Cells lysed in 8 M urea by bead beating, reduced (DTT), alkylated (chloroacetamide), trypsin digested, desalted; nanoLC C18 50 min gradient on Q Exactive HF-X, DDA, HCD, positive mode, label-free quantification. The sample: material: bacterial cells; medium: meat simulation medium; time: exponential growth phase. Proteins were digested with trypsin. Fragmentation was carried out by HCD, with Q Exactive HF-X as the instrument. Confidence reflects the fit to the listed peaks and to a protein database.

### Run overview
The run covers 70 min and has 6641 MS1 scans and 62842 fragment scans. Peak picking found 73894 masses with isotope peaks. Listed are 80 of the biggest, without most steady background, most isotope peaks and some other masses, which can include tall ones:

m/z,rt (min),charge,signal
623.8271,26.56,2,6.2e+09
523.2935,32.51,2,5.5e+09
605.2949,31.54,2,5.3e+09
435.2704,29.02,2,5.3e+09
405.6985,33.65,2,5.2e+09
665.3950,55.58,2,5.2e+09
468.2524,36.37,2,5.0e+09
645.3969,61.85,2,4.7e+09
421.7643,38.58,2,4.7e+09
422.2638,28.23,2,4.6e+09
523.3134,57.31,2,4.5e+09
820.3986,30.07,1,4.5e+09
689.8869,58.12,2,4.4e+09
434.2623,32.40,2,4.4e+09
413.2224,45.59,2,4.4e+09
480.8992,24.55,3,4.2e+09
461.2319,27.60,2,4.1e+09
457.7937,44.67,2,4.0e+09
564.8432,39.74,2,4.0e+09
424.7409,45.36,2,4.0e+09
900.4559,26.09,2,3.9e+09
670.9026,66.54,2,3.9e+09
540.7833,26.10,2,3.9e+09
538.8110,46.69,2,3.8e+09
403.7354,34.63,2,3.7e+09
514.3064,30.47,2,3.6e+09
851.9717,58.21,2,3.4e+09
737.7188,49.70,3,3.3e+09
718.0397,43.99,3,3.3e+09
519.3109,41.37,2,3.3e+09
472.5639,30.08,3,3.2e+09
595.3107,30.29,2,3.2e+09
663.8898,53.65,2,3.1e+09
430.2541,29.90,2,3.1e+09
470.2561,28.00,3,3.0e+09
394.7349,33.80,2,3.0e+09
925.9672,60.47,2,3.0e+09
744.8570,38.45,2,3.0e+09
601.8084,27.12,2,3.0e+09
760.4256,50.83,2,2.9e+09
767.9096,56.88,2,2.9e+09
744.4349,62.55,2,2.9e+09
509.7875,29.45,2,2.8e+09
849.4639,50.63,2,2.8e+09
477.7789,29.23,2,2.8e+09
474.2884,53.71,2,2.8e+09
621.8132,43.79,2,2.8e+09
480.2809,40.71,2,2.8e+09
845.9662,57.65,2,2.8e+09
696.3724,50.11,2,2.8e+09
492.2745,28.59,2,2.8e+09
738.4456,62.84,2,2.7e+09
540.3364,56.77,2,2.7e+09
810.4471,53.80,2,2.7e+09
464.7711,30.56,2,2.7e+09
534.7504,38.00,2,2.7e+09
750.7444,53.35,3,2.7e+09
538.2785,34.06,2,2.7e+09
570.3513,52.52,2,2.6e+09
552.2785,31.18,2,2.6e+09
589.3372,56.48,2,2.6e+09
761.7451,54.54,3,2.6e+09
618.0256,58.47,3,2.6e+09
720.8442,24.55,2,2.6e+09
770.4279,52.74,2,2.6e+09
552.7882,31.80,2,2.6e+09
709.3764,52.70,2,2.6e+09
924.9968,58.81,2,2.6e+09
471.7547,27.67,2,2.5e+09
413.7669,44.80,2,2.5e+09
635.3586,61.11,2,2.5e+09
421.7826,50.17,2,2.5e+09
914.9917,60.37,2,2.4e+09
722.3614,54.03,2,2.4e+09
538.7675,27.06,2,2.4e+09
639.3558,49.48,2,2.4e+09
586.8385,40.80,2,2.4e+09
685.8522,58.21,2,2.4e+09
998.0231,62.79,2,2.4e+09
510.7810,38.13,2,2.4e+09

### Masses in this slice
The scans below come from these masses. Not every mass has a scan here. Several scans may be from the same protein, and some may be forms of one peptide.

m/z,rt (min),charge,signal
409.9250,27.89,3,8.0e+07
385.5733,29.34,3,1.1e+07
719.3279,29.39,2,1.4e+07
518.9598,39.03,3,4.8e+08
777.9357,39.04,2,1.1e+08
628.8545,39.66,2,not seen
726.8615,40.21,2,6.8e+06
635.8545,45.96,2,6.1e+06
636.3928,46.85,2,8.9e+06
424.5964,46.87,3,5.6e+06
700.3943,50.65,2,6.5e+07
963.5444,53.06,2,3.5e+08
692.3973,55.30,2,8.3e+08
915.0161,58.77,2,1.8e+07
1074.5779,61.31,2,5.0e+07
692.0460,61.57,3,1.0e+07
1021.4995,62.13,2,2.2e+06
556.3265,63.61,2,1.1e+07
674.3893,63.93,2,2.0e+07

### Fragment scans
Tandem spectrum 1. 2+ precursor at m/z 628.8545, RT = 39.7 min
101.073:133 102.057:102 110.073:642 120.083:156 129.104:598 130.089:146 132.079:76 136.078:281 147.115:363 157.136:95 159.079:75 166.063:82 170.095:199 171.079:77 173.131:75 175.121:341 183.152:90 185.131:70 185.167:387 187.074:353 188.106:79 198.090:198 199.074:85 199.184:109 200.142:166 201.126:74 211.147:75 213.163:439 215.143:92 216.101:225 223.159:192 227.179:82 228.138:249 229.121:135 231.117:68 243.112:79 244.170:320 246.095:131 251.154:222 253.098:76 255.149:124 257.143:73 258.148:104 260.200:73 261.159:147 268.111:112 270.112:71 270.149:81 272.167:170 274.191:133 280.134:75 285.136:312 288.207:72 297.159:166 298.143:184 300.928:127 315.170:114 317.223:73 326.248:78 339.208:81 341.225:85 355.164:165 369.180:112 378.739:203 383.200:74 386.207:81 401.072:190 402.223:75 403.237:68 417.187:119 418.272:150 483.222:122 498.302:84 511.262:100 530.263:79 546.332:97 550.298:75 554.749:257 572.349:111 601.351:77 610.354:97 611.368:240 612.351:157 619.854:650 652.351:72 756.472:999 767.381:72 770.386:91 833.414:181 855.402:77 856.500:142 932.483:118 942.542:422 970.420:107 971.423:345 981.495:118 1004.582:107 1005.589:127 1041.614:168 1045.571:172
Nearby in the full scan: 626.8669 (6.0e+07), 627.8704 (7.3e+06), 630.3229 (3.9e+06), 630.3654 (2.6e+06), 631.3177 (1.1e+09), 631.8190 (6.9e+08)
Assignments: 147.115 = y1 +K; 260.200 = y2 +L; 317.223 = y3 +G; 418.272 = y4 +T; 546.332 = y5 +Q; 756.472 = y7 +PL; 378.739 = y7²⁺; 942.542 = y9 +GE; 1041.614 = y10 +V; 216.101 = b2 +QS; 315.170 = b3 +V; 129.104 = y1-H2O; 130.089 = y1-NH3; 198.090 = b2-H2O; 199.074 = b2-NH3; 297.159 = b3-H2O; 298.143 = b3-NH3; 355.164 = b4-NH3; 483.222 = b5-H2O; 101.073 = a1; 188.106 = a2; 619.854 = p-H2O²⁺; 272.167 = internal-TGL; 339.208 = internal-PLQ; 383.200 = internal-VGEP; 102.057 = immonium E
Candidate peptides:
1. QSVGEPLQTGLK [99%]

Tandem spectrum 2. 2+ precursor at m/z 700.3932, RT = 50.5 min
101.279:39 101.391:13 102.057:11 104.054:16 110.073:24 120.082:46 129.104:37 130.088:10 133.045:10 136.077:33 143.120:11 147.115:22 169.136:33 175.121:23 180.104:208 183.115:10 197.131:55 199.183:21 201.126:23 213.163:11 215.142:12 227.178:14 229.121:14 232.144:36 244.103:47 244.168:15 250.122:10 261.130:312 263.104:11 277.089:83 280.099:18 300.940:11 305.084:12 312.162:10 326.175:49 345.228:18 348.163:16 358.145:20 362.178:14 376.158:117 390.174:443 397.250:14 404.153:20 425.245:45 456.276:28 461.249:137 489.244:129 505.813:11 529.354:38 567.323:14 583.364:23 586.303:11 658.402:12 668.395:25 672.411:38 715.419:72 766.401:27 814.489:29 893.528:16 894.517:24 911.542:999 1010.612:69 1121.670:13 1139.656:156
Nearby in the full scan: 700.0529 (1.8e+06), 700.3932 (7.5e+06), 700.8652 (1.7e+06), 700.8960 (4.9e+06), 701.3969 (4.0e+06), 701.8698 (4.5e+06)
Assignments: 175.121 = y1 +R; 232.144 = y2 +G; 345.228 = y3 +I; 529.354 = y5 +AL; 658.402 = y6 +E; 715.419 = y7 +G; 814.489 = y8 +V; 911.542 = y9 +P; 456.276 = y9²⁺; 1010.612 = y10 +V; 505.813 = y10²⁺; 1139.656 = y11 +E; 261.130 = b2 +IM[Oxidation]; 390.174 = b3 +E; 489.244 = b4 +V; 586.303 = b5 +P; 893.528 = y9-H2O; 894.517 = y9-NH3; 197.131 = b2-CH4SO; 326.175 = b3-CH4SO; 425.245 = b4-CH4SO; 362.178 = a3; 461.249 = a4; 668.395 = p-CH4SO²⁺; 199.183 = internal-LI-CO; 201.126 = internal-EV-CO; 227.178 = internal-LI; 229.121 = internal-EV; 277.089 = internal-M[Oxidation]E; 358.145 = internal-M[Oxidation]EV-H2O; 376.158 = internal-M[Oxidation]EV; 567.323 = internal-PVGEAL; 102.057 = immonium E; 104.054 = immonium M
Candidate peptides:
1. IM[Oxidation]EVPVGEALIGR [99%]

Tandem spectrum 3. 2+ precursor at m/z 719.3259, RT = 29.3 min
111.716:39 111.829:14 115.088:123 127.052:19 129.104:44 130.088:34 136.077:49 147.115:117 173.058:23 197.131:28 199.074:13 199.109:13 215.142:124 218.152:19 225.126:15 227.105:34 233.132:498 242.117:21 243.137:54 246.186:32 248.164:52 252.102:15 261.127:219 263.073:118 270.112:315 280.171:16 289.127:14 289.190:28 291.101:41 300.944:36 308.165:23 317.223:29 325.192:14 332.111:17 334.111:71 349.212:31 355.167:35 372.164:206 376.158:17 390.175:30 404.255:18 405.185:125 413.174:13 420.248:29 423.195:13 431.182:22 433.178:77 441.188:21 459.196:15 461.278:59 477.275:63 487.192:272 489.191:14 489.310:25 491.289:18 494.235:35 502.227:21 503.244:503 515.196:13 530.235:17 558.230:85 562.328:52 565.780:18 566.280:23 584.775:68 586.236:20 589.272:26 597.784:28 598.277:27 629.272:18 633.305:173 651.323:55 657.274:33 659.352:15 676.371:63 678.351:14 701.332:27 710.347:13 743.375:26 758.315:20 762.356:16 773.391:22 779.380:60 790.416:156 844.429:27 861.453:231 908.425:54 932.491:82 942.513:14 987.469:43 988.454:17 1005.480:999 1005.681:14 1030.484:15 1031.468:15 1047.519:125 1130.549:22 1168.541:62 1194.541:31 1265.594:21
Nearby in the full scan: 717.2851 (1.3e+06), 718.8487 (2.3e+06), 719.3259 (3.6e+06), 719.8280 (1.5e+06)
Assignments: 147.115 = y1 +K; 248.164 = y2 +T; 349.212 = y3 +T; 420.248 = y4 +A; 491.289 = y5 +A; 651.323 = y6 +C[Carbamidomethyl]; 779.380 = y7 +Q; 908.425 = y8 +E; 1005.480 = y9 +P; 503.244 = y9²⁺; 1168.541 = y10 +Y; 584.775 = y10²⁺; 1265.594 = y11 +P; 633.305 = y11²⁺; 173.058 = b2 +GD; 270.112 = b3 +P; 433.178 = b4 +Y; 530.235 = b5 +P; 129.104 = y1-H2O; 130.088 = y1-NH3; 762.356 = y7-NH3; 987.469 = y9-H2O; 988.454 = y9-NH3; 494.235 = y9-H2O²⁺; 252.102 = b3-H2O; 242.117 = a3; 405.185 = a4; 199.109 = internal-PE-CO; 227.105 = internal-PE; 233.132 = internal-PY-CO; 261.127 = internal-PY; 355.167 = internal-PEQ; 376.158 = internal-DPY; 515.196 = internal-PEQC[Carbamidomethyl]; 586.236 = internal-PEQC[Carbamidomethyl]A; 657.274 = internal-PEQC[Carbamidomethyl]AA; 136.077 = immonium Y
Candidate peptides:
1. GDPYPEQC[Carbamidomethyl]AATTK [90%]
Probably mixed in: EIM[Oxidation]DAANNTGSAVK [z=2] - 243.137 = b2; 246.186 = y2; 317.223 = y3; 390.175 = b3; 404.255 = y4; 461.278 = y5; 562.328 = y6; 676.371 = y7; 790.416 = y8; 861.453 = y9; 932.491 = y10; 1047.519 = y11

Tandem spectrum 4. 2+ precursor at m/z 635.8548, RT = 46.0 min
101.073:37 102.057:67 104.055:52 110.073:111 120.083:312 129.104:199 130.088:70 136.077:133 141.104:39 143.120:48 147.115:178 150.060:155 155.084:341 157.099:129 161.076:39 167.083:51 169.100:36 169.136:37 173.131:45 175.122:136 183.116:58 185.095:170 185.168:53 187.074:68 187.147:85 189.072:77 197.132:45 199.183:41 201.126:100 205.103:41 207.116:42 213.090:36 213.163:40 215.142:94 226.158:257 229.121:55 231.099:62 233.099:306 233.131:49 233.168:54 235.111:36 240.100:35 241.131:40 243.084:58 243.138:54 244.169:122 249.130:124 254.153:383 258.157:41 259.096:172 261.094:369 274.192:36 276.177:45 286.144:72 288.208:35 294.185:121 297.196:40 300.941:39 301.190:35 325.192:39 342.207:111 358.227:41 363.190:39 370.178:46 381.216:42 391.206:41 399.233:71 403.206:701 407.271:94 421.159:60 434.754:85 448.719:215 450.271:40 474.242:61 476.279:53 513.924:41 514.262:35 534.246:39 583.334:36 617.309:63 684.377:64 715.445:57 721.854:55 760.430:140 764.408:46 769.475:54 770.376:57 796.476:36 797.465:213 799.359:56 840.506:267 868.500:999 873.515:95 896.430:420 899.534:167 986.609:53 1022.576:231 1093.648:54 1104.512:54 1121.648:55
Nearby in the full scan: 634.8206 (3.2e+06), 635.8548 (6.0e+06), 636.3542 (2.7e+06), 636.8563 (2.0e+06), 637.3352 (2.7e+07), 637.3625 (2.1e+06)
Assignments: 150.060 = y1 +M; 249.130 = y2 +V; 403.206 = y4 +PG; 474.242 = y5 +A; 258.157 = b2 +TR; 684.377 = b6; 797.465 = b7 +L; 399.233 = b7²⁺; 868.500 = b8 +A; 434.754 = b8²⁺; 1022.576 = b10 +PG; 1121.648 = b11 +V; 241.131 = b2-NH3; 840.506 = a8; 1093.648 = a11; 254.153 = internal-PGV; 325.192 = internal-APGV; 102.057 = immonium E; 104.055 = immonium M
Candidate peptides:
1. TRPVETLAPGVM [99%]

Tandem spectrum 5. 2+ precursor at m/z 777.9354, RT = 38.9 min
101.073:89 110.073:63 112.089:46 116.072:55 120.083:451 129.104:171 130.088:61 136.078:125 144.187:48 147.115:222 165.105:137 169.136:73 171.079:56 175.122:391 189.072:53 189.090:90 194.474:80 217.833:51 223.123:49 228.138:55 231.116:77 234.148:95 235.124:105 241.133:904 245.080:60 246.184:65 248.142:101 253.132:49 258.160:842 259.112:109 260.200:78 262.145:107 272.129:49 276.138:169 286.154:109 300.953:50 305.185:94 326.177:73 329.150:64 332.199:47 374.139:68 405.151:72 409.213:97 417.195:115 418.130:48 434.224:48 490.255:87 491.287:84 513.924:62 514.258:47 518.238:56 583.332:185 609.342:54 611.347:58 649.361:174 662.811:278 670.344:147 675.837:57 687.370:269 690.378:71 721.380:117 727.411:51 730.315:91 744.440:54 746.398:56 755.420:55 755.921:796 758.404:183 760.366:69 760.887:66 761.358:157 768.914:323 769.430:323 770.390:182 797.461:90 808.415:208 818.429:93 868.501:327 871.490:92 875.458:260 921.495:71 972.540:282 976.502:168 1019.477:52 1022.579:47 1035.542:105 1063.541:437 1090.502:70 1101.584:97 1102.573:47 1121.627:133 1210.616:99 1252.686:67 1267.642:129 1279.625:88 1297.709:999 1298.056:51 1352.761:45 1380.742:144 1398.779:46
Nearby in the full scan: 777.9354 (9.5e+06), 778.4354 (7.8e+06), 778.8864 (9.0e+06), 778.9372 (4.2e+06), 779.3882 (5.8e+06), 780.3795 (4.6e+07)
Compared with scan 4, the neutral mass is about 284.16 Da heavier. Recurring here: that scan's b2, b7, b8 and b10. Shifted by that mass: that scan's y1 to 434.224 (y3 here), y4 to 687.370 (y6 here), y5 to 758.404 (y7 here).
Assignments: 175.122 = y1 +R; 434.224 = y3 +MQ; 687.370 = y6 +PGV; 758.404 = y7 +A; 871.490 = y8 +L; 972.540 = y9 +T; 1101.584 = y10 +E; 1297.709 = y12 +PV; 649.361 = y12²⁺; 727.411 = y13²⁺ +R; 258.160 = b2 +TR; 583.332 = b5 +PVE; 797.461 = b7 +TL; 868.501 = b8 +A; 1022.579 = b10 +PG; 1252.686 = b12 +VM; 1380.742 = b13 +Q; 286.154 = y2-NH3; 417.195 = y3-NH3; 670.344 = y6-NH3; 241.133 = b2-NH3; 1352.761 = a13; 769.430 = p-NH3²⁺; 326.177 = internal-PVE; 611.347 = internal-PVETLA; 101.073 = immonium Q; 112.089 = immonium R-NH3
Candidate peptides:
1. TRPVETLAPGVMQR [99%]
Probably mixed in: TSTGFSTGGATVEDVK [z=2] - 147.115 = y1; 189.090 = b2; 246.184 = y2; 490.255 = y4; 690.378 = y6; 875.458 = y9; 976.502 = y10; 1063.541 = y11; 1210.616 = y12

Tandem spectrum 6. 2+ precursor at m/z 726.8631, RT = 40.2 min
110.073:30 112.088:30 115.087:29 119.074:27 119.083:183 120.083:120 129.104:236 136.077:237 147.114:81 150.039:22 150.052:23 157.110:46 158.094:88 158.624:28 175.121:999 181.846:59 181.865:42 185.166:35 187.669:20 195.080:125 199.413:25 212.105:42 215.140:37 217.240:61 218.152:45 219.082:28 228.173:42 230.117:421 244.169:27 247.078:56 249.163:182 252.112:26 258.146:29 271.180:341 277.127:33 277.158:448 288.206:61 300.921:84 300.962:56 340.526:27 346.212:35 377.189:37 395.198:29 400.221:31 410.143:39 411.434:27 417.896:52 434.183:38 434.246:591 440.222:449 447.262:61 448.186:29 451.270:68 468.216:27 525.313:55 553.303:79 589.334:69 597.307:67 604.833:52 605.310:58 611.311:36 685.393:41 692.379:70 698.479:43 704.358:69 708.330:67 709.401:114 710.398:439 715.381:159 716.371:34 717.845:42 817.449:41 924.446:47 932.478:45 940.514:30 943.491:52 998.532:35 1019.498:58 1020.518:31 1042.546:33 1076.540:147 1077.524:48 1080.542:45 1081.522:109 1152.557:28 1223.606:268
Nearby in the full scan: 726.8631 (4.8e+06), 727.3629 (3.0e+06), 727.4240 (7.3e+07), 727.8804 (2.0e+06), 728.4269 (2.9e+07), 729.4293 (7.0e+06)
Assignments: 147.114 = y1 +K; 218.152 = y2 +A; 346.212 = y3 +Q; 447.262 = y4 +T; 589.334 = y6 +AA; 704.358 = y7 +D; 817.449 = y8 +L; 932.478 = y9 +D; 1019.498 = y10 +S; 1076.540 = y11 +G; 1223.606 = y12 +F; 230.117 = b2 +TQ; 377.189 = b3 +F; 129.104 = y1-H2O; 400.221 = y8-H2O²⁺; 212.105 = b2-H2O; 717.845 = p-H2O²⁺; 120.083 = immonium F
Candidate peptides:
1. TQFGSDLDAATQAK [99%]

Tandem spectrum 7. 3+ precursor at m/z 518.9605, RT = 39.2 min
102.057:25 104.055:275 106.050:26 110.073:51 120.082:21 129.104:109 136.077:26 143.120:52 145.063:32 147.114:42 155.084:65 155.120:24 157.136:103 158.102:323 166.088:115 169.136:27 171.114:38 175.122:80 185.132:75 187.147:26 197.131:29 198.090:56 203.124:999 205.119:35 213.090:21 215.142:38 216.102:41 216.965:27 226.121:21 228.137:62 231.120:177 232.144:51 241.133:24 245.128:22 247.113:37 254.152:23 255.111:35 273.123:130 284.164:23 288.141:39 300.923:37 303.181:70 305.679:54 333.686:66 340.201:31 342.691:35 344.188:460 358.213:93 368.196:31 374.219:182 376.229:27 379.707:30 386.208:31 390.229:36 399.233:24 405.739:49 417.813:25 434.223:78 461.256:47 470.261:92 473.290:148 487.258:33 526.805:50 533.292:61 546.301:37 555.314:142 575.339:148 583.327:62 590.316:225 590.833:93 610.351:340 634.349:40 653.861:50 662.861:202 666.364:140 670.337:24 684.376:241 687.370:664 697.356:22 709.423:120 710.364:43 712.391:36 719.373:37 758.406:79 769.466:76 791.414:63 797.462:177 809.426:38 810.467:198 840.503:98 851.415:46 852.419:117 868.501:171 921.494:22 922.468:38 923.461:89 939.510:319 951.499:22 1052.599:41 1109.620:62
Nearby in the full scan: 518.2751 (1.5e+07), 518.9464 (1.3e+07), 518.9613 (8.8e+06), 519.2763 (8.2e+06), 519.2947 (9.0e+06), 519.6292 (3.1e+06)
The same neutral mass as scan 5, at another charge and at about the same time. The peaks in common include scan 5's b5, b7, b8, y1, y3, y6 and y7.
Assignments: 175.122 = y1 +R; 303.181 = y2 +Q; 434.223 = y3 +M; 533.292 = y4 +V; 590.316 = y5 +G; 687.370 = y6 +P; 344.188 = y6²⁺; 758.406 = y7 +A; 379.707 = y7²⁺; 583.327 = b5; 684.376 = b6 +T; 342.691 = b6²⁺; 797.462 = b7 +L; 399.233 = b7²⁺; 868.501 = b8 +A; 670.337 = y6-NH3; 241.133 = b2-NH3; 666.364 = b6-H2O; 333.686 = b6-H2O²⁺; 390.229 = b7-H2O²⁺; 769.466 = a7; 840.503 = a8; 226.121 = internal-APG; 254.152 = internal-PGV; 288.141 = internal-GVM; 102.057 = immonium E; 104.055 = immonium M
Candidate peptides:
1. TRPVETLAPGVMQR [99%]

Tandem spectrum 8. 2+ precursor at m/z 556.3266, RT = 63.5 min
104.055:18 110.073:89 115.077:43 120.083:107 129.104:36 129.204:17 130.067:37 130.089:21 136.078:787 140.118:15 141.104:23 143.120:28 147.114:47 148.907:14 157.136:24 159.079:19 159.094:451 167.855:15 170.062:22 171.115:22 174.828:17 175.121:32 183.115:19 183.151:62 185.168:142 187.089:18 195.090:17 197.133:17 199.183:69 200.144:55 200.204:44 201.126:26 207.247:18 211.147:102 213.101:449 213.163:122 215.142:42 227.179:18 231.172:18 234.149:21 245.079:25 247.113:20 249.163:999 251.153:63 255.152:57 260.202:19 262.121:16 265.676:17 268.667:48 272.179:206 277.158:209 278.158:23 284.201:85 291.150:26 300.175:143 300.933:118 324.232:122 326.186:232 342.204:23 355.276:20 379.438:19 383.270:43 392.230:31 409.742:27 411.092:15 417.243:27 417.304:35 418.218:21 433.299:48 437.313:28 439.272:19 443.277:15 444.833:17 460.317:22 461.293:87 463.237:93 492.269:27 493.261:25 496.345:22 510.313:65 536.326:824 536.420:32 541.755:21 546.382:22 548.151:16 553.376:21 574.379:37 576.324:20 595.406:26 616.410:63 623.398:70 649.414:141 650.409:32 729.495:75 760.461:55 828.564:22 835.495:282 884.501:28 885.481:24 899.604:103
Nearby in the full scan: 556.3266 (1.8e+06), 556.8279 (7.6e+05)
Assignments: 213.101 = y2 +HG; 326.186 = y3 +L; 439.272 = y4 +I; 536.326 = y5 +P; 268.667 = y5²⁺; 649.414 = y6 +L; 835.495 = y7 +W; 277.158 = b2 +YI; 463.237 = b3 +W; 576.324 = b4 +L; 195.090 = y2-H2O; 249.163 = a2; 183.151 = internal-LP-CO; 199.183 = internal-IL-CO; 211.147 = internal-LP; 227.179 = internal-IL; 251.153 = internal-LH; 272.179 = internal-IW-CO; 300.175 = internal-IW; 324.232 = internal-LPI; 461.293 = internal-PILH; 510.313 = internal-IWLP; 110.073 = immonium H; 136.078 = immonium Y; 159.094 = immonium W
Candidate peptides:
1. YIWLPILHG [99%]

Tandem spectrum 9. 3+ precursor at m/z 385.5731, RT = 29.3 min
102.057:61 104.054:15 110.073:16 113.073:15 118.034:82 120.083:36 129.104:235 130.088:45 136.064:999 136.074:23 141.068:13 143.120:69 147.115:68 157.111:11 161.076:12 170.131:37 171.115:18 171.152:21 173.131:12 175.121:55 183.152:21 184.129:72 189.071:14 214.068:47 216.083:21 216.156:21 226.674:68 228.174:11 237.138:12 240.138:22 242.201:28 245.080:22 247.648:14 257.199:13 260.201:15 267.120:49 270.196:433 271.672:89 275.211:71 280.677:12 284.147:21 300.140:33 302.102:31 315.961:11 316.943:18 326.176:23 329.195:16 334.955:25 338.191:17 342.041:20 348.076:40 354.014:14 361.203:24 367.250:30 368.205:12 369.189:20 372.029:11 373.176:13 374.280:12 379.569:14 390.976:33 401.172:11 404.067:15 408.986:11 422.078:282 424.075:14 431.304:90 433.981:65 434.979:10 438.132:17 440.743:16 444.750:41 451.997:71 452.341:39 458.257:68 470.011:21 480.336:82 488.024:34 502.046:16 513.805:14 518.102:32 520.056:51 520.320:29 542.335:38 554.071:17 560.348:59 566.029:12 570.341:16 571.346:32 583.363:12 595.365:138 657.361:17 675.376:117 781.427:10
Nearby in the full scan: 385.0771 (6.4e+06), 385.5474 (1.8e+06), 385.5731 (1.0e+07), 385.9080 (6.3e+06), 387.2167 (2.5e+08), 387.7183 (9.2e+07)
Assignments: 147.115 = y1 +K; 275.211 = y2 +K; 374.280 = y3 +V; 431.304 = y4 +G; 216.156 = y4²⁺; 560.348 = y5 +E; 280.677 = y5²⁺; 675.376 = y6 +D; 338.191 = y6²⁺; 270.196 = b2 +RL; 367.250 = b3 +P; 184.129 = b3²⁺; 480.336 = b4 +I; 595.365 = b5 +D; 781.427 = b7 +EG; 129.104 = y1-H2O; 130.088 = y1-NH3; 257.199 = y2-H2O; 542.335 = y5-H2O; 271.672 = y5-H2O²⁺; 657.361 = y6-H2O; 175.121 = b3-H2O²⁺; 242.201 = a2; 452.341 = a4; 379.569 = p-H2O³⁺; 302.102 = internal-DEG; 326.176 = internal-PID; 401.172 = internal-DEGV; 102.057 = immonium E
Candidate peptides:
1. RLPIDEGVKK [99%]

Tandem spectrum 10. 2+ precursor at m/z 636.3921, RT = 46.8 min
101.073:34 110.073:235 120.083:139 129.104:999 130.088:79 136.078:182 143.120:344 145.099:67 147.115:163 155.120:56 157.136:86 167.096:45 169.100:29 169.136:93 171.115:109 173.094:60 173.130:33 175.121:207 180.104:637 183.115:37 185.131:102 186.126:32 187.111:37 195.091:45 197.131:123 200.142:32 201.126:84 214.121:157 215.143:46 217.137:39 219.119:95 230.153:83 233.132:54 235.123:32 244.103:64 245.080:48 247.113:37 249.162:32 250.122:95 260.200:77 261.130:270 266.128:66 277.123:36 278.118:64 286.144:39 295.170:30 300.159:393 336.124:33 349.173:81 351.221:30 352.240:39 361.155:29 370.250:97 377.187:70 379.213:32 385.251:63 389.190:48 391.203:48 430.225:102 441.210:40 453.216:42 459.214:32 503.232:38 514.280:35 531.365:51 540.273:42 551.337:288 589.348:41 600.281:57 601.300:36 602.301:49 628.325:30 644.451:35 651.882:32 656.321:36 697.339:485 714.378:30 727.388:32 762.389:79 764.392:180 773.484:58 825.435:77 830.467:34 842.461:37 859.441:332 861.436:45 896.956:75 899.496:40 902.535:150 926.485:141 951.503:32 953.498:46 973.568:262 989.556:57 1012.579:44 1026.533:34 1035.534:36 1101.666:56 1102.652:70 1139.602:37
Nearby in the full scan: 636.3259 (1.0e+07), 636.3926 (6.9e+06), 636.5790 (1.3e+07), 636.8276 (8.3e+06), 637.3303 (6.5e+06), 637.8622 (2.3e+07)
Assignments: 147.115 = y1 +K; 260.200 = y2 +I; 773.484 = y7; 902.535 = y8 +E; 973.568 = y9 +A; 1101.666 = y10 +K; 551.337 = y10²⁺; 171.115 = b2 +GI; 370.250 = b4 +KA; 899.496 = b9; 1012.579 = b10 +L; 129.104 = y1-H2O; 130.088 = y1-NH3; 352.240 = b4-H2O; 143.120 = a2
Candidate peptides:
1. GIKAEEISALIK [99%]
Probably mixed in: LM[Oxidation]VNYLAGHPYQNVTKPFYDR [z=4] - 175.121 = y1; 261.130 = b2; 453.216 = y3; 697.339 = y5; 825.435 = y6; 926.485 = y7; 1139.602 = y9

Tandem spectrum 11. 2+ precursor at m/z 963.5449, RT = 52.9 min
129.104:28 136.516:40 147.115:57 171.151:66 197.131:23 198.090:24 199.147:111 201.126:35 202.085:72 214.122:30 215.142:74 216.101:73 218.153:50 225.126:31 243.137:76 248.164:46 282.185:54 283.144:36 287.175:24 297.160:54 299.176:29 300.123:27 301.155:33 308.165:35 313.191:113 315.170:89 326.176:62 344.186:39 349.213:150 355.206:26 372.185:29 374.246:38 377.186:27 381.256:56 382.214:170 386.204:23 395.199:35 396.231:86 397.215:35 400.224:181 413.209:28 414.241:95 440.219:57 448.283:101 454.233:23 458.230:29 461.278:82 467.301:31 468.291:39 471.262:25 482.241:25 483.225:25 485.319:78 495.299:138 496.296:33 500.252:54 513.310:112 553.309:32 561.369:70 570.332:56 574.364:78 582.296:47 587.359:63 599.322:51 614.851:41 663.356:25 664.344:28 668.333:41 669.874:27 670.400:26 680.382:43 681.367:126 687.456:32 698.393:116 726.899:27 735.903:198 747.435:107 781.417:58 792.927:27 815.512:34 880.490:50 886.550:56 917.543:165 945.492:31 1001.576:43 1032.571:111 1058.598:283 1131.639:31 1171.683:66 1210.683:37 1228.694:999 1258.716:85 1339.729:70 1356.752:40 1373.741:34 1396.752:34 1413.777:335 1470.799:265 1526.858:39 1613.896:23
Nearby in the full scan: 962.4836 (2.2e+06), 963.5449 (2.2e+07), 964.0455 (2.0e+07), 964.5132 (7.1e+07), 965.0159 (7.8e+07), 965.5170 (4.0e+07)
Assignments: 147.115 = y1 +K; 248.164 = y2 +T; 349.213 = y3 +T; 448.283 = y4 +V; 561.369 = y5 +I; 747.435 = y7 +GE; 917.543 = y9 +GL; 1032.571 = y10 +D; 1131.639 = y11 +V; 1228.694 = y12 +P; 614.851 = y12²⁺; 1356.752 = y13 +Q; 1413.777 = y14 +G; 1526.858 = y15 +L; 1613.896 = y16 +S; 199.147 = b2 +VV; 313.191 = b3 +N; 400.224 = b4 +S; 513.310 = b5 +L; 570.332 = b6 +G; 698.393 = b7 +Q; 129.104 = y1-H2O; 1210.683 = y12-H2O; 1339.729 = y13-NH3; 669.874 = y13-H2O²⁺; 1396.752 = y14-NH3; 382.214 = b4-H2O; 495.299 = b5-H2O; 553.309 = b6-NH3; 680.382 = b7-H2O; 681.367 = b7-NH3; 171.151 = a2; 670.400 = a7; 197.131 = internal-PV; 201.126 = internal-SL; 202.085 = internal-NS; 214.122 = internal-VN; 283.144 = internal-GQP; 297.160 = internal-NSL-H2O; 299.176 = internal-LGQ; 301.155 = internal-VNS; 315.170 = internal-NSL; 396.231 = internal-LGQP; 414.241 = internal-VNSL; 440.219 = internal-QPVD
Candidate peptides:
1. VVNSLGQPVDGLGEIVTTK [99%]
Probably mixed in: ELTNPDSLGDAQILSGVAK [z=2] - 218.153 = y2; 243.137 = b2; 344.186 = b3; 374.246 = y4; 458.230 = b4; 461.278 = y5; 574.364 = y6; 815.512 = y8; 886.550 = y9; 1001.576 = y10; 1058.598 = y11; 1171.683 = y12; 1258.716 = y13; 1373.741 = y14; 1470.799 = y15

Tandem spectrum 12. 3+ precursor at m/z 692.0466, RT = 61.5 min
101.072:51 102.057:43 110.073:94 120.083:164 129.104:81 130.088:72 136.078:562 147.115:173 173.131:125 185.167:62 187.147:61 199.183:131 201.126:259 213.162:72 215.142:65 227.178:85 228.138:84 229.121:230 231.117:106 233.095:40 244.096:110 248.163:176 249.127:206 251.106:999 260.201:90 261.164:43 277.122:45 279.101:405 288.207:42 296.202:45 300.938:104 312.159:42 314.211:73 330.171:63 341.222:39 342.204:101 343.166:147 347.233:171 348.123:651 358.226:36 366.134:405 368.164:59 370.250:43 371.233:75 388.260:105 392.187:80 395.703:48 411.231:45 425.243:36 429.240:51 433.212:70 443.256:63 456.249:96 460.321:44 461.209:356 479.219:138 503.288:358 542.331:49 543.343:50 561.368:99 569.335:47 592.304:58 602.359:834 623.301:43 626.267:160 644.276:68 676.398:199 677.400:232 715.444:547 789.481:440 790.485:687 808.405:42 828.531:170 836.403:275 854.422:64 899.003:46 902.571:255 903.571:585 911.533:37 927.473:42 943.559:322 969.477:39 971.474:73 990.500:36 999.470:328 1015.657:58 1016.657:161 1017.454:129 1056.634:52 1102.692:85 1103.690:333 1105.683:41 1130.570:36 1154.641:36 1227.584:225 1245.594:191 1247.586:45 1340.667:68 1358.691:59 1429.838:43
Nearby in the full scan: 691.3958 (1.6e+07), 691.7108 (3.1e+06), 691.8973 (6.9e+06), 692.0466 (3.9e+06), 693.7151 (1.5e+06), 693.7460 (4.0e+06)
Assignments: 147.115 = y1 +K; 260.201 = y2 +I; 388.260 = y3 +Q; 503.288 = y4 +D; 602.359 = y5 +V; 715.444 = y6 +L; 358.226 = y6²⁺; 828.531 = y7 +L; 943.559 = y8 +D; 1056.634 = y9 +I; 1429.838 = y12 +PLY; 899.003 = y15²⁺ +TEH; 277.122 = b2 +EF; 644.276 = b5 +TEH; 854.422 = b7 +PL; 1130.570 = b9 +YI; 1245.594 = b10 +D; 623.301 = b10²⁺; 1358.691 = b11 +L; 129.104 = y1-H2O; 130.088 = y1-NH3; 370.250 = y3-H2O; 371.233 = y3-NH3; 626.267 = b5-H2O; 836.403 = b7-H2O; 999.470 = b8-H2O; 1227.584 = b10-H2O; 1340.667 = b11-H2O; 102.057 = a1; 249.127 = a2; 342.204 = internal-IDL; 343.166 = internal-VDQ; 368.164 = internal-TEH; 392.187 = internal-YID; 456.249 = internal-LVDQ; 101.072 = immonium Q; 110.073 = immonium H; 120.083 = immonium F; 136.078 = immonium Y
Candidate peptides:
1. EFTEHPLYIDLLVDQIK selected as M+1 [99%]

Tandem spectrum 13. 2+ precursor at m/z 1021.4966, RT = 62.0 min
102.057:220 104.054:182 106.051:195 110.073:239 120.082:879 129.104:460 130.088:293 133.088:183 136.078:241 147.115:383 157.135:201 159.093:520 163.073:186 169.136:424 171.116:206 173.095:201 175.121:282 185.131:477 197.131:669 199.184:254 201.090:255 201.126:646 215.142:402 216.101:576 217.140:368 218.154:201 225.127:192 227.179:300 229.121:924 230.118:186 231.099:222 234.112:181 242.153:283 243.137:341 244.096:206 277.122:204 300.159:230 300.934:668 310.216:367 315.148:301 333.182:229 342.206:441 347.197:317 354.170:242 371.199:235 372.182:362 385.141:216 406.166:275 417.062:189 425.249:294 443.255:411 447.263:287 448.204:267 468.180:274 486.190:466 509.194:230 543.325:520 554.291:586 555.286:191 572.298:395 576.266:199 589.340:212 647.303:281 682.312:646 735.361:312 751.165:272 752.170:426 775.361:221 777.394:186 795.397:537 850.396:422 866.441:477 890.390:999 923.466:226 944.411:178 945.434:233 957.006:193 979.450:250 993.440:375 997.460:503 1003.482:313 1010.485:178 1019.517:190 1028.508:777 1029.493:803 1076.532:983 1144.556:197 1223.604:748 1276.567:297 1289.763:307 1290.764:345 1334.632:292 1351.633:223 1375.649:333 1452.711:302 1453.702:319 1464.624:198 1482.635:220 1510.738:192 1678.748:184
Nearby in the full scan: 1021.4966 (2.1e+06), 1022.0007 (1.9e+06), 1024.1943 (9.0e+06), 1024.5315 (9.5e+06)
Against scan 6, this peptide measures about 589.27 Da heavier. The peaks in common include that scan's y1, y2, y4, y6, y10, y11 and y12.
Assignments: 147.115 = y1 +K; 218.154 = y2 +A; 447.263 = y4 +TQ; 589.340 = y6 +AA; 1019.517 = y10; 1076.532 = y11 +G; 1223.604 = y12 +F; 1452.711 = y14 +TQ; 243.137 = b2 +EL; 372.182 = b3 +E; 129.104 = y1-H2O; 130.088 = y1-NH3; 201.126 = y2-NH3; 1334.632 = y13-NH3; 225.127 = b2-H2O; 354.170 = b3-H2O; 102.057 = a1; 215.142 = a2; 300.159 = internal-LDA; 371.199 = internal-LDAA; 120.082 = immonium F; 1453.702 = y14 isotope
Candidate peptides:
1. ELEAFTQFGSDLDAATQAK [90%]

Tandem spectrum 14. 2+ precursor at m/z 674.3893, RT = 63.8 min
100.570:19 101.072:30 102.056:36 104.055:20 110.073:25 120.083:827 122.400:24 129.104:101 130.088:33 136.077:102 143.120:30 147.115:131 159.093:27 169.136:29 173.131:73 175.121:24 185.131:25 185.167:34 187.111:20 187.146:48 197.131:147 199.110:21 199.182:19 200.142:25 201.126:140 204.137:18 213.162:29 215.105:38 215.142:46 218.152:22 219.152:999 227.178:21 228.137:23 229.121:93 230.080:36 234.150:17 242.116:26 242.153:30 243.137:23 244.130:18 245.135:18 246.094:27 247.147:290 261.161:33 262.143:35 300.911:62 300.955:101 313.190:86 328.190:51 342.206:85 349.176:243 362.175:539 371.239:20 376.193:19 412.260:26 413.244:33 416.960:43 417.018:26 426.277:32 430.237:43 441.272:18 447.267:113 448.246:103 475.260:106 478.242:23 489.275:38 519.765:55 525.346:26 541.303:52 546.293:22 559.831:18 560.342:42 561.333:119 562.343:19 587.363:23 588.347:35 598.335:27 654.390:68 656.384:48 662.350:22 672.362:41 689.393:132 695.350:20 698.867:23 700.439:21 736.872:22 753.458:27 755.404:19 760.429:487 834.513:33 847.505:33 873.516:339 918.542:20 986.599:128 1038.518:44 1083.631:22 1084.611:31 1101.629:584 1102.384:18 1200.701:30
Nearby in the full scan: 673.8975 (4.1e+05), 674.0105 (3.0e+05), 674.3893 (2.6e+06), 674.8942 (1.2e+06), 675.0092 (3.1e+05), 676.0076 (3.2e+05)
Assignments: 147.115 = y1 +K; 262.143 = y2 +D; 349.176 = y3 +S; 448.246 = y4 +V; 561.333 = y5 +L; 689.393 = y6 +Q; 760.429 = y7 +A; 873.516 = y8 +L; 986.599 = y9 +L; 1101.629 = y10 +D; 1200.701 = y11 +V; 247.147 = b2 +FV; 362.175 = b3 +D; 475.260 = b4 +L; 588.347 = b5 +L; 129.104 = y1-H2O; 130.088 = y1-NH3; 244.130 = y2-H2O; 430.237 = y4-H2O; 672.362 = y6-NH3; 1084.611 = y10-NH3; 219.152 = a2; 447.267 = a4; 185.131 = internal-LA; 185.167 = internal-LV-CO; 187.111 = internal-VS; 199.182 = internal-LL-CO; 201.126 = internal-DL-CO; 213.162 = internal-LV; 215.105 = internal-VD; 227.178 = internal-LL; 229.121 = internal-DL; 242.153 = internal-QL; 313.190 = internal-LAQ; 328.190 = internal-VDL; 342.206 = internal-DLL; 412.260 = internal-AQLV; 413.244 = internal-DLLA; 426.277 = internal-LLAQ; 101.072 = immonium Q; 120.083 = immonium F
Candidate peptides:
1. FVDLLAQLVSDK [99%]

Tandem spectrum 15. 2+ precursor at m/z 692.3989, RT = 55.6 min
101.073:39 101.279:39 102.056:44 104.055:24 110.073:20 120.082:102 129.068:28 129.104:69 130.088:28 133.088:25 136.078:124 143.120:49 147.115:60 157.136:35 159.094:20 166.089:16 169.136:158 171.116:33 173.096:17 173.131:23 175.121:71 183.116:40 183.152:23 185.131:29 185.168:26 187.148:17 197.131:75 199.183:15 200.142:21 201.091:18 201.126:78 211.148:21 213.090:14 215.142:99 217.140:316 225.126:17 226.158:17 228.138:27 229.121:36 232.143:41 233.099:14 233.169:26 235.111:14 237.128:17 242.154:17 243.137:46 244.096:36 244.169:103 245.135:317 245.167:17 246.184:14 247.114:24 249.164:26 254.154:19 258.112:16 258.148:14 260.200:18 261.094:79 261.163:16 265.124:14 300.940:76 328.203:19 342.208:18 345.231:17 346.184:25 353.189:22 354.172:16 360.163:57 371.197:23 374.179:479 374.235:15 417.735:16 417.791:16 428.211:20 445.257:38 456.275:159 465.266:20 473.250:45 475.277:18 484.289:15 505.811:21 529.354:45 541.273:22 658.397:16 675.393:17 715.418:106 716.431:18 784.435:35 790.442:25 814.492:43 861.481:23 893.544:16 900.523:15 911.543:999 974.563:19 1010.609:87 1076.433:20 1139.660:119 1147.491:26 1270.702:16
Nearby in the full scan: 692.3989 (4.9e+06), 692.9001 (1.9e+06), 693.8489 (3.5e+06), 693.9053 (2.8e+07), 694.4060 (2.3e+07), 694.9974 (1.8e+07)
Against scan 2, this peptide measures about 15.99 Da lighter. Recurring here: scan 2's y6, y7, y8, y9, y9²⁺, y10, y10²⁺ and y11. Shifted by that mass: scan 2's b2 to 245.135, b3 to 374.179, b4 to 473.250.
Assignments: 175.121 = y1 +R; 232.143 = y2 +G; 345.231 = y3 +I; 529.354 = y5 +AL; 658.397 = y6 +E; 715.418 = y7 +G; 814.492 = y8 +V; 911.543 = y9 +P; 456.275 = y9²⁺; 1010.609 = y10 +V; 505.811 = y10²⁺; 1139.660 = y11 +E; 1270.702 = y12 +M; 245.135 = b2 +IM; 374.179 = b3 +E; 473.250 = b4 +V; 328.203 = y3-NH3; 893.544 = y9-H2O; 217.140 = a2; 346.184 = a3; 445.257 = a4; 143.120 = internal-IG-CO; 157.136 = internal-AL-CO; 169.136 = internal-VP-CO; 171.116 = internal-IG; 173.096 = internal-EA-CO; 185.131 = internal-AL; 197.131 = internal-VP; 201.091 = internal-EA; 201.126 = internal-EV-CO; 229.121 = internal-EV; 233.099 = internal-ME-CO; 254.154 = internal-PVG; 258.112 = internal-GEA; 261.094 = internal-ME; 360.163 = internal-MEV; 371.197 = internal-GEAL; 102.056 = immonium E; 104.055 = immonium M
Candidate peptides:
1. IMEVPVGEALIGR [99%]

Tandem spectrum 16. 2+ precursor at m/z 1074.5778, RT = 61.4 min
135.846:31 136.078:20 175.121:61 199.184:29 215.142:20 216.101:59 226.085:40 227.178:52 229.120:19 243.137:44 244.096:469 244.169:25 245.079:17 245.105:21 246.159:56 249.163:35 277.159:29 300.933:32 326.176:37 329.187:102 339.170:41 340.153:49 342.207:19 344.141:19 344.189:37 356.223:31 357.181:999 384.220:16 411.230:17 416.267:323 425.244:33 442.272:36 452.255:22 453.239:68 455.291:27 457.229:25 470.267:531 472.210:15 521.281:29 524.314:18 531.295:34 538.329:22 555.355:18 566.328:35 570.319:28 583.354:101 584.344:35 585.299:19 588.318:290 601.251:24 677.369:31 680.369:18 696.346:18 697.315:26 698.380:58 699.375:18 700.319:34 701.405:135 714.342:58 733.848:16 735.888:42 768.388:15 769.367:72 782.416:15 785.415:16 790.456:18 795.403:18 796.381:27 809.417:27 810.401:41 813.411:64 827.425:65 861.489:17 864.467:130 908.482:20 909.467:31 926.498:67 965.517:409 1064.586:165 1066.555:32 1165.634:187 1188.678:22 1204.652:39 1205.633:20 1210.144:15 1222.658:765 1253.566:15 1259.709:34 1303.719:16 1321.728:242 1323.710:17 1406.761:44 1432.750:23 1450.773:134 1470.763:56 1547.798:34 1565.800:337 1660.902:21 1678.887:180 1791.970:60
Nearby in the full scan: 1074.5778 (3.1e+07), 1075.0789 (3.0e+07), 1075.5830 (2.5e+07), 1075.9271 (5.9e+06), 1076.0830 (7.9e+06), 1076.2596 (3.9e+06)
Assignments: 175.121 = y1 +R; 246.159 = y2 +A; 416.267 = y4 +GI; 531.295 = y5 +D; 588.318 = y6 +G; 701.405 = y7 +I; 864.467 = y8 +Y; 965.517 = y9 +T; 1064.586 = y10 +V; 1165.634 = y11 +T; 1222.658 = y12 +G; 1321.728 = y13 +V; 1450.773 = y14 +E; 1565.800 = y15 +D; 1678.887 = y16 +I; 1791.970 = y17 +L; 244.096 = b2 +NE; 357.181 = b3 +L; 470.267 = b4 +L; 583.354 = b5 +I; 698.380 = b6 +D; 827.425 = b7 +E; 926.498 = b8 +V; 1204.652 = y12-H2O; 1205.633 = y12-NH3; 1303.719 = y13-H2O; 1432.750 = y14-H2O; 1547.798 = y15-H2O; 226.085 = b2-H2O; 339.170 = b3-H2O; 340.153 = b3-NH3; 452.255 = b4-H2O; 453.239 = b4-NH3; 566.328 = b5-NH3; 680.369 = b6-H2O; 809.417 = b7-H2O; 810.401 = b7-NH3; 908.482 = b8-H2O; 909.467 = b8-NH3; 1066.555 = b10-H2O; 216.101 = a2; 329.187 = a3; 442.272 = a4; 555.355 = a5; 199.184 = internal-LL-CO; 215.142 = internal-EL-CO; 227.178 = internal-LL; 229.120 = internal-ID; 243.137 = internal-EL; 245.079 = internal-DE; 249.163 = internal-YI-CO; 277.159 = internal-YI; 342.207 = internal-LID; 356.223 = internal-ELL; 455.291 = internal-LLID; 136.078 = immonium Y
Candidate peptides:
1. NELLIDEVGTVTYIGDGIAR [99%]

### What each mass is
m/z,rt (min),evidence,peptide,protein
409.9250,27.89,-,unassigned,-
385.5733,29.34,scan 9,RLPIDEGVKK,hemH
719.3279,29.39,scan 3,GDPYPEQC[Carbamidomethyl]AATTK,hemH
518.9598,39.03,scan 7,TRPVETLAPGVMQR,atpA
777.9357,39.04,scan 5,TRPVETLAPGVMQR,atpA
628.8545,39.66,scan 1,QSVGEPLQTGLK,atpA
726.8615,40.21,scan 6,TQFGSDLDAATQAK,atpA
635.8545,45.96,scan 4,TRPVETLAPGVM,atpA
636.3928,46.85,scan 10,GIKAEEISALIK,atpA
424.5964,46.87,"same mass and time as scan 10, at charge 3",GIKAEEISALIK,atpA
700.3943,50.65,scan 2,IM[Oxidation]EVPVGEALIGR,atpA
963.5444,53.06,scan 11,VVNSLGQPVDGLGEIVTTK,atpA
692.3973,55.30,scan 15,IMEVPVGEALIGR,atpA
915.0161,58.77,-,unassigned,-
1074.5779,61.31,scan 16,NELLIDEVGTVTYIGDGIAR,atpA
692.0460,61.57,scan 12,EFTEHPLYIDLLVDQIK selected as M+1,hemH
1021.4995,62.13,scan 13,ELEAFTQFGSDLDAATQAK,atpA
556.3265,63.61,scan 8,YIWLPILHG,hemH
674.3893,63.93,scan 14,FVDLLAQLVSDK,hemH

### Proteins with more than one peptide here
- Scans 1, 2, 4, 5, 6, 7, 10, 11, 13, 15 and 16: 9 peptides of ATP synthase subunit alpha (atpA, A0AAW9K0G7). These scans cover residues 2-13, 21-40, 94-151 and 391-409 of its 505 residues.
- Scans 3, 8, 9, 12 and 14: 5 peptides of Coproporphyrin III ferrochelatase (hemH, A0AAW9JRX7). These scans cover residues 42-50, 160-176, 202-214, 250-259 and 306-317 of its 317 residues.